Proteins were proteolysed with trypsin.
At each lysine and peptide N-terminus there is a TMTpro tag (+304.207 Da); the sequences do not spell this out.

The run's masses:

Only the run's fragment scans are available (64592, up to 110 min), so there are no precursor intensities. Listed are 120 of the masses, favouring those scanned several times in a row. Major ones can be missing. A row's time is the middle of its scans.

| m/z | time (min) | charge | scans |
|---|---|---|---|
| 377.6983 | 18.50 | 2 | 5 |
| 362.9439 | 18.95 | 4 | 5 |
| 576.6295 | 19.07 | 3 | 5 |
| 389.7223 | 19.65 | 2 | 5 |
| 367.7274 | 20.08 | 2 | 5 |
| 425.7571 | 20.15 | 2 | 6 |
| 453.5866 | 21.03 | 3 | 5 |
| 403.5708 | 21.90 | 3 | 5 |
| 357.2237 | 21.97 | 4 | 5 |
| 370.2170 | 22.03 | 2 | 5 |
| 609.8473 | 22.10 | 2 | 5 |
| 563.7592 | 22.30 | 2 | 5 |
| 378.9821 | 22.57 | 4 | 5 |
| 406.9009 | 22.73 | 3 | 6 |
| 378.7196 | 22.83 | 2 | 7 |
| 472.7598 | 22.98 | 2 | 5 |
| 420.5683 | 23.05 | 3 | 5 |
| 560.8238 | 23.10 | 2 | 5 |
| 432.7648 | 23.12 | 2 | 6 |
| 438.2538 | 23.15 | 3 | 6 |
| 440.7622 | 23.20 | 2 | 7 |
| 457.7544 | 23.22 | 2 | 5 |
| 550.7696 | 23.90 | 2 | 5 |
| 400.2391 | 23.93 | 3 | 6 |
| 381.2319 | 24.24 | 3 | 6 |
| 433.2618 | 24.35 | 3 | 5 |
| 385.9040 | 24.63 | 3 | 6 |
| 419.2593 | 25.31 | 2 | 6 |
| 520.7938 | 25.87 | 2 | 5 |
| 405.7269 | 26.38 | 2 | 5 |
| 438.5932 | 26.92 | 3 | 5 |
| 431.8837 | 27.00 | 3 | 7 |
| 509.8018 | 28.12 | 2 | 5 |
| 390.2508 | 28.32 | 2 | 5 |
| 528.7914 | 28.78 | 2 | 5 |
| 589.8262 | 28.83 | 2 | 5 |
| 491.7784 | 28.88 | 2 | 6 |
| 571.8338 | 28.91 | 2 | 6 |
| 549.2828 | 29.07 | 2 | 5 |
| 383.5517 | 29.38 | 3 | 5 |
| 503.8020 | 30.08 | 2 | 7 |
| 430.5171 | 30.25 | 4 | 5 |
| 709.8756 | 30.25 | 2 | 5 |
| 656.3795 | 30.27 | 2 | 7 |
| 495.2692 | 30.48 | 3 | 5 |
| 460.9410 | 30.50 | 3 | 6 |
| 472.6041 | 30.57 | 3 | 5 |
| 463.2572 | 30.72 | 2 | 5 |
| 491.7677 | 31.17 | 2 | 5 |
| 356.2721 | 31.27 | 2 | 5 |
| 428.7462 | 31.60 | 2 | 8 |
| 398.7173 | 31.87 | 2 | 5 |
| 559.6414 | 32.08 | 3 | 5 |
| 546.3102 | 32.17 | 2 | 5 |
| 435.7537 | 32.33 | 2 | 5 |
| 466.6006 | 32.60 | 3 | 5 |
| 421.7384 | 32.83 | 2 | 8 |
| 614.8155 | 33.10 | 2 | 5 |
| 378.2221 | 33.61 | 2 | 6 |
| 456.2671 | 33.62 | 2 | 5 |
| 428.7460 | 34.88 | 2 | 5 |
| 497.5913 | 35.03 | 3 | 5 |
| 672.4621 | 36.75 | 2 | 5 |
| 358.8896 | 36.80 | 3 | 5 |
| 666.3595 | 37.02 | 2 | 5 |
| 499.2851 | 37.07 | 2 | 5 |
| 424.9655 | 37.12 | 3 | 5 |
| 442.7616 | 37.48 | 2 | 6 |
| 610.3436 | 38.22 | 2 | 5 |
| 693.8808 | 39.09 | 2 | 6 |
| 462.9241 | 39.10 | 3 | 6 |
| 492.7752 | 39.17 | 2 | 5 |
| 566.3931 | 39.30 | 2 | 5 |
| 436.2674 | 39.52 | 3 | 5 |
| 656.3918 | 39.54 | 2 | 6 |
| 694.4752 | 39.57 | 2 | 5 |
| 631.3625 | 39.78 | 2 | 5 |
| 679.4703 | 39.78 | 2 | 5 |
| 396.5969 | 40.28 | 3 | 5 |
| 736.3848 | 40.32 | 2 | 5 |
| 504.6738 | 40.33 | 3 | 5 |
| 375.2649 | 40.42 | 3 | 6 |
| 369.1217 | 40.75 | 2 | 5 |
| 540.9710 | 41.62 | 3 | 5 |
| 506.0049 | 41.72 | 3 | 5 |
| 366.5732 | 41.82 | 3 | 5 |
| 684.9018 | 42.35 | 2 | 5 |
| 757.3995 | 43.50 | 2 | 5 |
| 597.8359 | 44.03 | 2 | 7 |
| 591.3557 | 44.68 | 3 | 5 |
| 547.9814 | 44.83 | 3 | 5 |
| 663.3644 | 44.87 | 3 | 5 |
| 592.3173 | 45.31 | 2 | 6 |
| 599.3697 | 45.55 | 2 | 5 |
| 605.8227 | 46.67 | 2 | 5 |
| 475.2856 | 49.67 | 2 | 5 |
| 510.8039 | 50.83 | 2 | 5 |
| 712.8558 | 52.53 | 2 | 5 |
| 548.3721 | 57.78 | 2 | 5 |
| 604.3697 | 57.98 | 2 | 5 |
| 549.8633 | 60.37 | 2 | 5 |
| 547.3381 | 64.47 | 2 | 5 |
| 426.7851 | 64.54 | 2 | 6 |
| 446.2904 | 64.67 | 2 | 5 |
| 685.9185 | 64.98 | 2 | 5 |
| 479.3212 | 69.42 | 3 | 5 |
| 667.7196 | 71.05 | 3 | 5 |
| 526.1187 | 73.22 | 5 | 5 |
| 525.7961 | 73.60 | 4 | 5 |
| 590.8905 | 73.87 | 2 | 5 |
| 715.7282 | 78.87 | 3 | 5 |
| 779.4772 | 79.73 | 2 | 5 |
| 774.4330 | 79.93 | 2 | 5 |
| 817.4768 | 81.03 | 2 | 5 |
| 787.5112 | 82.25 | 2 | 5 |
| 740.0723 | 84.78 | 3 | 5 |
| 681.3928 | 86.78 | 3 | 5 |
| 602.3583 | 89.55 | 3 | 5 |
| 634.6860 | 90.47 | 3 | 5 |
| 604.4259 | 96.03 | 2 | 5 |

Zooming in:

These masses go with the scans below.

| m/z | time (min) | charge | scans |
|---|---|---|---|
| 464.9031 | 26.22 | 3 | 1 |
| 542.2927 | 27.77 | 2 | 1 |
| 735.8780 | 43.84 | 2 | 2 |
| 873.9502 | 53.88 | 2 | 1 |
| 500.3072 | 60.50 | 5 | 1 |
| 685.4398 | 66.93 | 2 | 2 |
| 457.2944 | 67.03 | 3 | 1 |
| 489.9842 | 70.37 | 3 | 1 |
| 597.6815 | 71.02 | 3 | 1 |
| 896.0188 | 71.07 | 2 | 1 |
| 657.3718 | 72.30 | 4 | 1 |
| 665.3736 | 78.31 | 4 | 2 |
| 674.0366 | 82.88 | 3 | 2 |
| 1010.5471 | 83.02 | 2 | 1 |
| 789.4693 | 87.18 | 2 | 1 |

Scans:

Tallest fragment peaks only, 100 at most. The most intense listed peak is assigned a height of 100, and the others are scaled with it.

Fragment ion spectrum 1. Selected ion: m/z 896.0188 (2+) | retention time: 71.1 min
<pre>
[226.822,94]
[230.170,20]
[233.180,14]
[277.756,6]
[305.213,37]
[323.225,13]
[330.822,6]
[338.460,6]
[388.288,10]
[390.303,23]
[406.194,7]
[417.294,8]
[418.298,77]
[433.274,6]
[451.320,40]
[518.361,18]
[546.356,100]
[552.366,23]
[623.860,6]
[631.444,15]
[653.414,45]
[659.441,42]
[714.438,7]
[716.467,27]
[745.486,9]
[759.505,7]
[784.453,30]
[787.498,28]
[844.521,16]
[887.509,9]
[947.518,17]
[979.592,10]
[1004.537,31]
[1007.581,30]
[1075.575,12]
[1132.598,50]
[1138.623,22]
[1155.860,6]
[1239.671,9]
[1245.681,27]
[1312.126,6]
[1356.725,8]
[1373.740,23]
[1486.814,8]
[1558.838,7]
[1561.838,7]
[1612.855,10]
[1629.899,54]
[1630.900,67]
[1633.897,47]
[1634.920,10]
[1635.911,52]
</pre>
What it could be:
#1 LQIGAGYMTTK | firm
Explained peaks:
m/z 305.213: cleaved tag
m/z 390.303: a1
m/z 418.298: b1
m/z 451.320: y1
m/z 518.361: a2
m/z 546.356: b2
m/z 552.366: y2
m/z 631.444: a3
m/z 653.414: y3
m/z 659.441: b3
m/z 716.467: b4
m/z 759.505: a5
m/z 784.453: y4
m/z 787.498: b5
m/z 844.521: b6
m/z 887.509: p-NH3++
m/z 947.518: y5
m/z 979.592: a7
m/z 1004.537: y6
m/z 1007.581: b7
m/z 1075.575: y7
m/z 1132.598: y8
m/z 1138.623: b8
m/z 1239.671: b9
m/z 1245.681: y9
m/z 1356.725: y10-NH3
m/z 1373.740: y10

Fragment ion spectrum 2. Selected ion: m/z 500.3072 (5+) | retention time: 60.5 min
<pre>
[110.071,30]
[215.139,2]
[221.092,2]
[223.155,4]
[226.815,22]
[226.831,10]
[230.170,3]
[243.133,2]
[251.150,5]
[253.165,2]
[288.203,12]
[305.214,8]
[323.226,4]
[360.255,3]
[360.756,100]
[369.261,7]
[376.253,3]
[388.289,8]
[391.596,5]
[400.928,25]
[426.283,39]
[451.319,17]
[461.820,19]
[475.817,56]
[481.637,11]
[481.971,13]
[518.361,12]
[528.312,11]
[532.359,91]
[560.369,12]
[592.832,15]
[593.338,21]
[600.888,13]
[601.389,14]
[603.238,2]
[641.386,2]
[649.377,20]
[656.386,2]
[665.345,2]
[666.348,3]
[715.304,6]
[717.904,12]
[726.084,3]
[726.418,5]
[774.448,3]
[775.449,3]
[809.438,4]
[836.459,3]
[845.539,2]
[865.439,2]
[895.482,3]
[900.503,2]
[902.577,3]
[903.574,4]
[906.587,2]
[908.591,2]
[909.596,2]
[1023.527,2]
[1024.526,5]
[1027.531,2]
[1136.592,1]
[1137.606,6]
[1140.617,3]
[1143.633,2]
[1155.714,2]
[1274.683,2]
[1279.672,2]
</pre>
What it could be:
#1 KNVLHLEYGDIRK | firm
Explained peaks:
m/z 110.071: imm(H)
m/z 215.139: internal LE-CO
m/z 221.092: internal YG
m/z 223.155: internal LH-CO
m/z 243.133: internal LE
m/z 251.150: internal LH
m/z 305.214: cleaved tag
m/z 360.756: y3++
m/z 369.261: b1++
m/z 400.928: b5+++
m/z 426.283: b2++
m/z 451.319: y1
m/z 475.817: b3++
m/z 481.637: b7+++
m/z 481.971: b7+++ isotope
m/z 528.312: y6++
m/z 532.359: b4++
m/z 592.832: y7++
m/z 593.338: b10+++
m/z 600.888: b5++
m/z 601.389: b5++ isotope
m/z 649.377: y8++
m/z 717.904: y9++
m/z 774.448: y10++

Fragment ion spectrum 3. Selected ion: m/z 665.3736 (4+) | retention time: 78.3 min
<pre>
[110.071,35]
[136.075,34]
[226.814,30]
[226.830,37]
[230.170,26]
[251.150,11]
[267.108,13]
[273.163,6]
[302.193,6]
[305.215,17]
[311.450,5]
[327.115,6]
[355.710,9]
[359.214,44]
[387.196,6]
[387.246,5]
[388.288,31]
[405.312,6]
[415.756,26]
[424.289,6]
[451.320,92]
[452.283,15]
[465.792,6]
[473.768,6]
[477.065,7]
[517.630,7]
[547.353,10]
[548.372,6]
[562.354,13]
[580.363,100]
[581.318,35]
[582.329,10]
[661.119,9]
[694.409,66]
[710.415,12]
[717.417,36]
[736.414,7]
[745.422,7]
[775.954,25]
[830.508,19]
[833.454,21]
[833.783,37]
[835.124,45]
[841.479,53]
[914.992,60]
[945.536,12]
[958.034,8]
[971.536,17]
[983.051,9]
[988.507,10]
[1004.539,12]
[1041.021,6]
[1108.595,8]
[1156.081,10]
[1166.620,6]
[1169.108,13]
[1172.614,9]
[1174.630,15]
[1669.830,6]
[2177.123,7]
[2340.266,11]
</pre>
What it could be:
#1 FELFYNKYDLHEK | firm
Explained peaks:
m/z 110.071: imm(H)
m/z 136.075: imm(Y)
m/z 251.150: internal LH
m/z 267.108: internal HE
m/z 305.215: cleaved tag
m/z 359.214: y3++
m/z 415.756: y4++
m/z 424.289: a1
m/z 451.320: y1
m/z 452.283: b1
m/z 547.353: internal NK
m/z 562.354: y2-H2O
m/z 580.363: y2
m/z 581.318: b2
m/z 661.119: p-NH3++++
m/z 694.409: b3
m/z 710.415: internal YNK
m/z 717.417: y3
m/z 736.414: y12+++
m/z 775.954: b7++
m/z 830.508: y4
m/z 841.479: b4
m/z 914.992: b9++
m/z 945.536: y5
m/z 971.536: b10++
m/z 983.051: y10++
m/z 1004.539: b5
m/z 1108.595: y6

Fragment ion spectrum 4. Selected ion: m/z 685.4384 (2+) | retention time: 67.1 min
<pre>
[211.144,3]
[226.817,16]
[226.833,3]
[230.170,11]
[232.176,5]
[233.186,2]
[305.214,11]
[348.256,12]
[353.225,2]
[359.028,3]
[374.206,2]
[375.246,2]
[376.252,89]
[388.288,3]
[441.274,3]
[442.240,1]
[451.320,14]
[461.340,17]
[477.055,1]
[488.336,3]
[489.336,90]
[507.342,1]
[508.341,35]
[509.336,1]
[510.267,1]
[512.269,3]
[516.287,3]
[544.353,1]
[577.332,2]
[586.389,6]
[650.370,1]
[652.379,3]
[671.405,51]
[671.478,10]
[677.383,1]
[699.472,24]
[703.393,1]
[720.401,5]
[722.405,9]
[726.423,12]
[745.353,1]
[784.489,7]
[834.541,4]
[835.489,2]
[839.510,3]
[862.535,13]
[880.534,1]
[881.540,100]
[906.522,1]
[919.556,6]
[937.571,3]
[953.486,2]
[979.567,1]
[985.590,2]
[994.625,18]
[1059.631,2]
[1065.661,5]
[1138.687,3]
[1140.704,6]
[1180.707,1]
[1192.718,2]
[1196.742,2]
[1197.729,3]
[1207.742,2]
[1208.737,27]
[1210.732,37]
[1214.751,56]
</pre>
What it could be:
#1 ALPIYGK | firm
Explained peaks:
m/z 211.144: internal LP
m/z 305.214: cleaved tag
m/z 348.256: a1
m/z 374.206: internal PIY
m/z 376.252: b1
m/z 441.274: y5++
m/z 451.320: y1
m/z 461.340: a2
m/z 489.336: b2
m/z 508.341: y2
m/z 586.389: b3
m/z 671.405: y3
m/z 671.478: a4
m/z 699.472: b4
m/z 784.489: y4
m/z 834.541: a5
m/z 862.535: b5
m/z 881.540: y5
m/z 919.556: b6
m/z 994.625: y6

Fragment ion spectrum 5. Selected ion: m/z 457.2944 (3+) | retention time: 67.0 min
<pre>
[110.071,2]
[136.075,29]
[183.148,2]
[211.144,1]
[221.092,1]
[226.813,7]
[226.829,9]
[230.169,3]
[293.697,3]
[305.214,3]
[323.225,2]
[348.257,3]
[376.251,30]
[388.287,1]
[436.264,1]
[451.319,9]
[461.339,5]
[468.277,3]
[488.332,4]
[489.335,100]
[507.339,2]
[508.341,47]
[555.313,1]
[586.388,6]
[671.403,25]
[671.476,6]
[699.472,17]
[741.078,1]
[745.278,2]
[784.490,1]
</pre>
The same neutral mass as scan 4, at another charge and at about the same time. Shared peaks include scan 4's b1, b2, b3, b4, y1, y2, y3 and y4.
What it could be:
#1 ALPIYGK | firm
Explained peaks:
m/z 136.075: imm(Y)
m/z 183.148: internal LP-CO
m/z 211.144: internal LP
m/z 221.092: internal YG
m/z 305.214: cleaved tag
m/z 348.257: a1
m/z 376.251: b1
m/z 451.319: y1
m/z 461.339: a2
m/z 489.335: b2
m/z 508.341: y2
m/z 586.388: b3
m/z 671.403: y3
m/z 671.476: a4
m/z 699.472: b4
m/z 784.490: y4

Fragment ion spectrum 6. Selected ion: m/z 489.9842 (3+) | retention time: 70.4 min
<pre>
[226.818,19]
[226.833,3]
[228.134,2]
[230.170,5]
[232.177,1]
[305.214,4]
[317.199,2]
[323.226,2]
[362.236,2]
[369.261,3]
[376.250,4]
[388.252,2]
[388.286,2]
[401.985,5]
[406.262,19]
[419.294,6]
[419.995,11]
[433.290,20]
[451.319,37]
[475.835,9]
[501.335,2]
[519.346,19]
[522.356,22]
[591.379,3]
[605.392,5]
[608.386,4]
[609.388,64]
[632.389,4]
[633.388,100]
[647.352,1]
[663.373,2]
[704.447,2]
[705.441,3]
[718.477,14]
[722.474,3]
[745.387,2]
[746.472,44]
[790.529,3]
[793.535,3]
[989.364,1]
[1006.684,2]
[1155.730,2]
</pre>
What it could be:
#1 TLNLISAK | firm
Explained peaks:
m/z 228.134: internal LN
m/z 305.214: cleaved tag
m/z 406.262: b1
m/z 451.319: y1
m/z 501.335: b2-H2O
m/z 519.346: b2
m/z 522.356: y2
m/z 591.379: y3-H2O
m/z 605.392: a3
m/z 609.388: y3
m/z 633.388: b3
m/z 705.441: y4-NH3
m/z 718.477: a4
m/z 722.474: y4
m/z 746.472: b4

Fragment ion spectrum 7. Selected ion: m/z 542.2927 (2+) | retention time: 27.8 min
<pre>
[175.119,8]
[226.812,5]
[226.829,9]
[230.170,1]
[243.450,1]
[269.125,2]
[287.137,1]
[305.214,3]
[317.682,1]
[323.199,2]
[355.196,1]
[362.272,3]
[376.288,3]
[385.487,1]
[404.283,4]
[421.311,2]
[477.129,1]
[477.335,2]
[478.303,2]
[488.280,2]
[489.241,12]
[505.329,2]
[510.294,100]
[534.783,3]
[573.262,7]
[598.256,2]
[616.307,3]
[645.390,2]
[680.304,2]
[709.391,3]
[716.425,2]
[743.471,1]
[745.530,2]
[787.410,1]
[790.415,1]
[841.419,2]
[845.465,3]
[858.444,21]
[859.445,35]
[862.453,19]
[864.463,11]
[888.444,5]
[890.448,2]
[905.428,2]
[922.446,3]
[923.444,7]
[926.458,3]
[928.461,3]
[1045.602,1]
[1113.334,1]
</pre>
What it could be:
#1 VTM(+15.99)GAER | good
Explained peaks:
m/z 175.119: y1
m/z 287.137: y2-NH3
m/z 305.214: cleaved tag
m/z 376.288: a1
m/z 404.283: b1
m/z 477.335: a2
m/z 505.329: b2
m/z 510.294: p-CH4SO++
m/z 616.307: y6-CH4SO
m/z 645.390: b4-CH4SO
m/z 680.304: y6
m/z 709.391: b4
m/z 716.425: b5-CH4SO
m/z 845.465: b6-CH4SO

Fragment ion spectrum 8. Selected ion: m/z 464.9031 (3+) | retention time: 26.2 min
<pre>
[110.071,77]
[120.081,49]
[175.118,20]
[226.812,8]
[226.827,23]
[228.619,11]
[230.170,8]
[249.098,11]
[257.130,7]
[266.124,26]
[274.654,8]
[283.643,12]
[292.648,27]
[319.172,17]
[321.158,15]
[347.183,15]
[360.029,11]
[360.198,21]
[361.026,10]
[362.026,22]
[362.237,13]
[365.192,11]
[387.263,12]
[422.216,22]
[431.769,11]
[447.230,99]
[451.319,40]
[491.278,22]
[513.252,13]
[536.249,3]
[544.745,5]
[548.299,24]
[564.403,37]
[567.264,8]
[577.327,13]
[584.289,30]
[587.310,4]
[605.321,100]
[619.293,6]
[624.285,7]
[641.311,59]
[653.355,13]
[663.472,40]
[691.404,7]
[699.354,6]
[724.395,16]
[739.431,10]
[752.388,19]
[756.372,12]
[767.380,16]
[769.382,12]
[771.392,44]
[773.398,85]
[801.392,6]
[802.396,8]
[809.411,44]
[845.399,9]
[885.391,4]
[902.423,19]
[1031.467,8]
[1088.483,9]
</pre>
What it could be:
#1 GEGGFGHSGRQ | firm
Explained peaks:
m/z 110.071: imm(H)
m/z 120.081: imm(F)
m/z 283.643: y5-H2O++
m/z 292.648: y5++
m/z 321.158: y6++
m/z 360.198: y3
m/z 362.237: b1
m/z 447.230: y4
m/z 491.278: b2
m/z 548.299: b3
m/z 567.264: y5-NH3
m/z 577.327: a4
m/z 584.289: y5
m/z 587.310: b4-H2O
m/z 605.321: b4
m/z 624.285: y6-NH3
m/z 641.311: y6
m/z 724.395: a5
m/z 752.388: b5
m/z 809.411: b6
m/z 845.399: y8
m/z 885.391: y9-NH3
m/z 902.423: y9
m/z 1031.467: y10

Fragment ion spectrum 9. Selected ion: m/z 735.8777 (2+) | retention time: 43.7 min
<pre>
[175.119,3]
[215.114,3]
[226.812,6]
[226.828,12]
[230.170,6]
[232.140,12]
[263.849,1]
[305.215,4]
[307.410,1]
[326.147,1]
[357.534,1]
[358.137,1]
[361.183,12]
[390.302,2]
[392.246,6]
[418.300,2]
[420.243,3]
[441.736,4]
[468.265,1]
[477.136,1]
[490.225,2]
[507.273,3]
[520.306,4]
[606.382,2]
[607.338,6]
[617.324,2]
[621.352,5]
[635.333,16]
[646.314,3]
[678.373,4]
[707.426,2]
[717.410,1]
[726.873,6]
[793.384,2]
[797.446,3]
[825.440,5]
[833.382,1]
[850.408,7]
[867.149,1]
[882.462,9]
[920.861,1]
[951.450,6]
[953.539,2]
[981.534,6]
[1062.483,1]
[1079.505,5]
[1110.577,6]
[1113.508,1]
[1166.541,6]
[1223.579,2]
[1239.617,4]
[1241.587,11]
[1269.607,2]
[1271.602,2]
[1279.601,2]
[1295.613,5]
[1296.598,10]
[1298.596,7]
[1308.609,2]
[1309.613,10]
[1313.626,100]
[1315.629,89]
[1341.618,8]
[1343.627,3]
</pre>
What it could be:
#1 SQTGFGVEQ(+0.98)GR | firm
Explained peaks:
m/z 175.119: y1
m/z 215.114: y2-NH3
m/z 232.140: y2
m/z 305.215: cleaved tag
m/z 361.183: y3
m/z 392.246: b1
m/z 490.225: y4
m/z 520.306: b2
m/z 621.352: b3
m/z 646.314: y6
m/z 678.373: b4
m/z 726.873: p-H2O++
m/z 793.384: y7
m/z 797.446: a5
m/z 825.440: b5
m/z 833.382: y8-NH3
m/z 850.408: y8
m/z 882.462: b6
m/z 951.450: y9
m/z 953.539: a7
m/z 981.534: b7
m/z 1062.483: y10-NH3
m/z 1079.505: y10
m/z 1110.577: b8
m/z 1239.617: b9
m/z 1279.601: b10-NH3

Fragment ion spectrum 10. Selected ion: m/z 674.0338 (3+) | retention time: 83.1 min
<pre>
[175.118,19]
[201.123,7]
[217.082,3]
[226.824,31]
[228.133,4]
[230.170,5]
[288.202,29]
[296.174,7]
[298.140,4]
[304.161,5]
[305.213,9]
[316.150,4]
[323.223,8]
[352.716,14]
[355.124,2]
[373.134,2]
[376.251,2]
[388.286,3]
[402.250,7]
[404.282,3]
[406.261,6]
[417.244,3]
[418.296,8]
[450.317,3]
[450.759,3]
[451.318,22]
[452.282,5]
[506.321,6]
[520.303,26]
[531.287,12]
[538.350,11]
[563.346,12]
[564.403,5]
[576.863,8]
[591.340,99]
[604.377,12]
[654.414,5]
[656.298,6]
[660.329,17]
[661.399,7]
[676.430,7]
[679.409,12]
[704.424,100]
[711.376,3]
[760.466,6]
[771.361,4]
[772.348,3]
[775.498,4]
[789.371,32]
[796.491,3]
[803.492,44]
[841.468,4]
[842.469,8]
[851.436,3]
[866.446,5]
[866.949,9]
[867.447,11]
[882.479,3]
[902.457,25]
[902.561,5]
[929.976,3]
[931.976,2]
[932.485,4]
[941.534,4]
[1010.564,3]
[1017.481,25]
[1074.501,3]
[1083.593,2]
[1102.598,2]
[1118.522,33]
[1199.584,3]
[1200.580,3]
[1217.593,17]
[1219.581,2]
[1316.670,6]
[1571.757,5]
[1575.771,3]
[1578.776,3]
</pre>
What it could be:
#1 TNALVVTDIEENLER | firm
Explained peaks:
m/z 175.118: y1
m/z 201.123: internal VT
m/z 217.082: internal TD
m/z 228.133: internal NL
m/z 298.140: internal VTD-H2O
m/z 304.161: y2
m/z 305.213: cleaved tag
m/z 316.150: internal VTD
m/z 355.124: internal EEN-H2O
m/z 373.134: internal EEN
m/z 406.261: b1
m/z 417.244: y3
m/z 520.303: b2
m/z 531.287: y4
m/z 563.346: a3
m/z 591.340: b3
m/z 660.329: y5
m/z 676.430: a4
m/z 704.424: b4
m/z 771.361: y6-H2O
m/z 772.348: y6-NH3
m/z 775.498: a5
m/z 789.371: y6
m/z 803.492: b5
m/z 902.457: y7
m/z 902.561: b6
m/z 1017.481: y8
m/z 1118.522: y9
m/z 1199.584: y10-H2O
m/z 1200.580: y10-NH3
m/z 1217.593: y10
m/z 1316.670: y11

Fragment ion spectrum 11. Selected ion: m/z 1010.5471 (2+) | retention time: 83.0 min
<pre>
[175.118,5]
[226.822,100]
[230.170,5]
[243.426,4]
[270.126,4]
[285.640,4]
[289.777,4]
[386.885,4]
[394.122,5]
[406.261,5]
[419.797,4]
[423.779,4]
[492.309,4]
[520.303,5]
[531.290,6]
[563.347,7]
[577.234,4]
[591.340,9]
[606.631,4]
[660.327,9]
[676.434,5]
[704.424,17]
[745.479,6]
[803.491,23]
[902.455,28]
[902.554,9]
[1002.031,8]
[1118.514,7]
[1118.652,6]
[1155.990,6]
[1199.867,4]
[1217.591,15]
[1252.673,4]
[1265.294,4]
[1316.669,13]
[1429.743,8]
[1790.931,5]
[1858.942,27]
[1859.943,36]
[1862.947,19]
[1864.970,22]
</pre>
Same neutral mass as scan 10, in a different charge state and at about the same time. Recurring here: that scan's b6, y1, y4, y5, y7, y9, y10 and y11.
What it could be:
#1 TNALVVTDIEENLER | firm
Explained peaks:
m/z 175.118: y1
m/z 406.261: b1
m/z 492.309: a2
m/z 520.303: b2
m/z 531.290: y4
m/z 563.347: a3
m/z 591.340: b3
m/z 660.327: y5
m/z 704.424: b4
m/z 803.491: b5
m/z 902.455: y7
m/z 902.554: b6
m/z 1002.031: p-NH3++
m/z 1118.514: y9
m/z 1118.652: b8
m/z 1217.591: y10
m/z 1316.669: y11
m/z 1429.743: y12

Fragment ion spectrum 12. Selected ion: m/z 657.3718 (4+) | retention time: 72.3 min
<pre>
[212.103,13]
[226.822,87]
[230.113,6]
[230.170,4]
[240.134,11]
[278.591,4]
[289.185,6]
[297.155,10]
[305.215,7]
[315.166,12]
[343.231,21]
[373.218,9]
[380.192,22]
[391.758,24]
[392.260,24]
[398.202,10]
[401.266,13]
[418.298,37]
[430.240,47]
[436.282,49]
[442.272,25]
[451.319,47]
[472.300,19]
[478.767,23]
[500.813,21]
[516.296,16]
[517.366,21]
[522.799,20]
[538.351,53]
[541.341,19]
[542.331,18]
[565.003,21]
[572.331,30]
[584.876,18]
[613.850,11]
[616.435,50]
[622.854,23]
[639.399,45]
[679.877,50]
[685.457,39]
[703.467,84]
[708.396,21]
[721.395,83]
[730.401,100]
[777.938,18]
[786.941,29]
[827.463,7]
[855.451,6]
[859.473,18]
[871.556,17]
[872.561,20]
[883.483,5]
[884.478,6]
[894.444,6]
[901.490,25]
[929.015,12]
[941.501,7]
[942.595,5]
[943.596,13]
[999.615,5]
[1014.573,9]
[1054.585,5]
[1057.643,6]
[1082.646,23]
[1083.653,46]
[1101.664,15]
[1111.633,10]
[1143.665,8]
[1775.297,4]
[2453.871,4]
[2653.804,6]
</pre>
What it could be:
#1 HRFEAVVTNTLLGGGMTSK | firm
Explained peaks:
m/z 297.155: internal VTN-H2O
m/z 305.215: cleaved tag
m/z 315.166: internal VTN
m/z 442.272: b1
m/z 451.319: y1
m/z 522.799: b6++
m/z 538.351: y2
m/z 572.331: b7++
m/z 613.850: b8-H2O++
m/z 622.854: b8++
m/z 639.399: y3
m/z 679.877: b9++
m/z 721.395: b10-H2O++
m/z 730.401: b10++
m/z 777.938: b11-H2O++
m/z 786.941: b11++
m/z 827.463: y5
m/z 884.478: y6
m/z 929.015: b15++
m/z 941.501: y7
m/z 1054.585: y8
m/z 1143.665: b7
Likely co-fragmented peptide: HVFGNPLIQQPLM(+15.99)R, 3+, precursor 657.37. Ions: b2 541.341, b5 859.473, y7 901.490, y8 1014.573, y9 1111.633

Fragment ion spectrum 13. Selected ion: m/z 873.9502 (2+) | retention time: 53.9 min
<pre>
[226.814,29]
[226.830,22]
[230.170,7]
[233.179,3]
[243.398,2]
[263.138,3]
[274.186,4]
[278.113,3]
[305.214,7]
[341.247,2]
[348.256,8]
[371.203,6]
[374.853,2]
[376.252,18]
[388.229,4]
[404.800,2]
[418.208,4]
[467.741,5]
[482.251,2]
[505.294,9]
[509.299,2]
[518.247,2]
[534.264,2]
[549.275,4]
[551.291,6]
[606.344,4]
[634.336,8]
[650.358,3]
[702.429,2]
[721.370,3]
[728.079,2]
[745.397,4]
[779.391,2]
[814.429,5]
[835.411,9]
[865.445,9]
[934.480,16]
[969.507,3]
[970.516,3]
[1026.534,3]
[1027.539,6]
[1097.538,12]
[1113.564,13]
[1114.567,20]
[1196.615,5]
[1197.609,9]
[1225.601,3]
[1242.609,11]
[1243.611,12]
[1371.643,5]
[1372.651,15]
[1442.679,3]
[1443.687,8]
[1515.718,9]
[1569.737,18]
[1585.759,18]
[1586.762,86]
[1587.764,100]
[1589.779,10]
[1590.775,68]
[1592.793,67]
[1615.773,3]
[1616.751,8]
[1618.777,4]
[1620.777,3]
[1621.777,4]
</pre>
What it could be:
#1 AEESGGVYVYNVR | firm
Explained peaks:
m/z 274.186: y2
m/z 305.214: cleaved tag
m/z 348.256: a1
m/z 371.203: y3-NH3
m/z 376.252: b1
m/z 388.229: y3
m/z 505.294: b2
m/z 534.264: y4-NH3
m/z 551.291: y4
m/z 606.344: a3
m/z 634.336: b3
m/z 650.358: y5
m/z 721.370: b4
m/z 835.411: b6
m/z 865.445: p-NH3++
m/z 934.480: b7
m/z 969.507: y8
m/z 970.516: y8 isotope
m/z 1026.534: y9
m/z 1097.538: b8
m/z 1113.564: y10
m/z 1196.615: b9
m/z 1225.601: y11-NH3
m/z 1242.609: y11
m/z 1243.611: y11 isotope
m/z 1371.643: y12

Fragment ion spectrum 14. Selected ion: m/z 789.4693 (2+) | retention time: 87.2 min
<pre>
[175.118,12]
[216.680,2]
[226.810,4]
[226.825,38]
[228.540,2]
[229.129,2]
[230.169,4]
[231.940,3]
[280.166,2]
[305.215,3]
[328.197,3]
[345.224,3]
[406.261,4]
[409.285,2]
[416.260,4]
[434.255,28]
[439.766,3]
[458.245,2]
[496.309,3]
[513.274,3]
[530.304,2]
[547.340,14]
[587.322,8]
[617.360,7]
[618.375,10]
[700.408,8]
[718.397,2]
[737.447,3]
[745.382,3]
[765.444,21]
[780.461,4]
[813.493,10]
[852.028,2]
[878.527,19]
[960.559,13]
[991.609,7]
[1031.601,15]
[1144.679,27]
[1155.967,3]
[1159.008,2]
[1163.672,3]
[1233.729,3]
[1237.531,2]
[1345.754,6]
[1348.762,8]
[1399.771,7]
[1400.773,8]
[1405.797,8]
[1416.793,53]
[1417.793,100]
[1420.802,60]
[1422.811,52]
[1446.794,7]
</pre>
What it could be:
#1 EIAFLIGNAVAR | firm
Explained peaks:
m/z 175.118: y1
m/z 229.129: y2-NH3
m/z 305.215: cleaved tag
m/z 328.197: y3-NH3
m/z 345.224: y3
m/z 406.261: a1
m/z 416.260: y4
m/z 434.255: b1
m/z 513.274: y5-NH3
m/z 530.304: y5
m/z 547.340: b2
m/z 587.322: y6
m/z 618.375: b3
m/z 700.408: y7
m/z 737.447: a4
m/z 765.444: b4
m/z 780.461: p-H2O++
m/z 813.493: y8
m/z 878.527: b5
m/z 960.559: y9
m/z 991.609: b6
m/z 1031.601: y10
m/z 1144.679: y11

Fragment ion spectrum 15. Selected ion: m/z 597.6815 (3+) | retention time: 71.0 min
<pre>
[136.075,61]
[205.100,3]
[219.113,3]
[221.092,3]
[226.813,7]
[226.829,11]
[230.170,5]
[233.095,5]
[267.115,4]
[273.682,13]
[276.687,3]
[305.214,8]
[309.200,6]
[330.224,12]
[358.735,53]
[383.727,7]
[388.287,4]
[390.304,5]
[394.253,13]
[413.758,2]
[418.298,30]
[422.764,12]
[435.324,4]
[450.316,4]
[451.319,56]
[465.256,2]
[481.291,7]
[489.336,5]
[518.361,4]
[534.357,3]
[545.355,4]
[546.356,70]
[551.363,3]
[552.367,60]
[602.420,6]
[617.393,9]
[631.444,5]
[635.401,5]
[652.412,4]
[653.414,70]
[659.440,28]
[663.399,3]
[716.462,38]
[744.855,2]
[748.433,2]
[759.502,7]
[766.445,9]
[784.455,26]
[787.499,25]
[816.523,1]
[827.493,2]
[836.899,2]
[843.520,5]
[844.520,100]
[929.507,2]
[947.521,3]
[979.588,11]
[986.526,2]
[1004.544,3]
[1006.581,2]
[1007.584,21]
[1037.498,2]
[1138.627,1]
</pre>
The same neutral mass as scan 1, in a different charge state and at about the same time. Shared peaks include scan 1's b7, b8, y1, y2, y3, y4, y5 and y6.
What it could be:
#1 LQIGAGYMTTK | firm
Explained peaks:
m/z 136.075: imm(Y)
m/z 205.100: internal MT-CO
m/z 221.092: internal GY
m/z 233.095: internal MT
m/z 276.687: y2++
m/z 305.214: cleaved tag
m/z 383.727: y4-H2O++
m/z 390.304: a1
m/z 418.298: b1
m/z 451.319: y1
m/z 465.256: y5-H2O++
m/z 518.361: a2
m/z 534.357: y2-H2O
m/z 546.356: b2
m/z 552.367: y2
m/z 631.444: a3
m/z 635.401: y3-H2O
m/z 653.414: y3
m/z 659.440: b3
m/z 716.462: b4
m/z 759.502: a5
m/z 766.445: y4-H2O
m/z 784.455: y4
m/z 787.499: b5
m/z 816.523: a6
m/z 827.493: b6-NH3
m/z 844.520: b6
m/z 929.507: y5-H2O
m/z 947.521: y5
m/z 979.588: a7
m/z 986.526: y6-H2O
m/z 1004.544: y6
m/z 1007.584: b7
m/z 1138.627: b8

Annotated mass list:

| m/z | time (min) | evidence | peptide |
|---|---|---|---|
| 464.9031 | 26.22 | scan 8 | GEGGFGHSGRQ |
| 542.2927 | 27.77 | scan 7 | VTM(+15.99)GAER |
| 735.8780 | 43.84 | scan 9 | SQTGFGVEQ(+0.98)GR |
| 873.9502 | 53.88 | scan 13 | AEESGGVYVYNVR |
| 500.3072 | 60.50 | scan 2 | KNVLHLEYGDIRK |
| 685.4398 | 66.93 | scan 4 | ALPIYGK |
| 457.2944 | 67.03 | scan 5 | ALPIYGK |
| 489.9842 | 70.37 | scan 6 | TLNLISAK |
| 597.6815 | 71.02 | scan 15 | LQIGAGYMTTK |
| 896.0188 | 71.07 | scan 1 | LQIGAGYMTTK |
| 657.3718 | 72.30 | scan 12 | HRFEAVVTNTLLGGGMTSK |
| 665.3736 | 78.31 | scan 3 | FELFYNKYDLHEK |
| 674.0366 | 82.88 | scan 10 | TNALVVTDIEENLER |
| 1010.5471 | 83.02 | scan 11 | TNALVVTDIEENLER |
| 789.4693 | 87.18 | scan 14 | EIAFLIGNAVAR |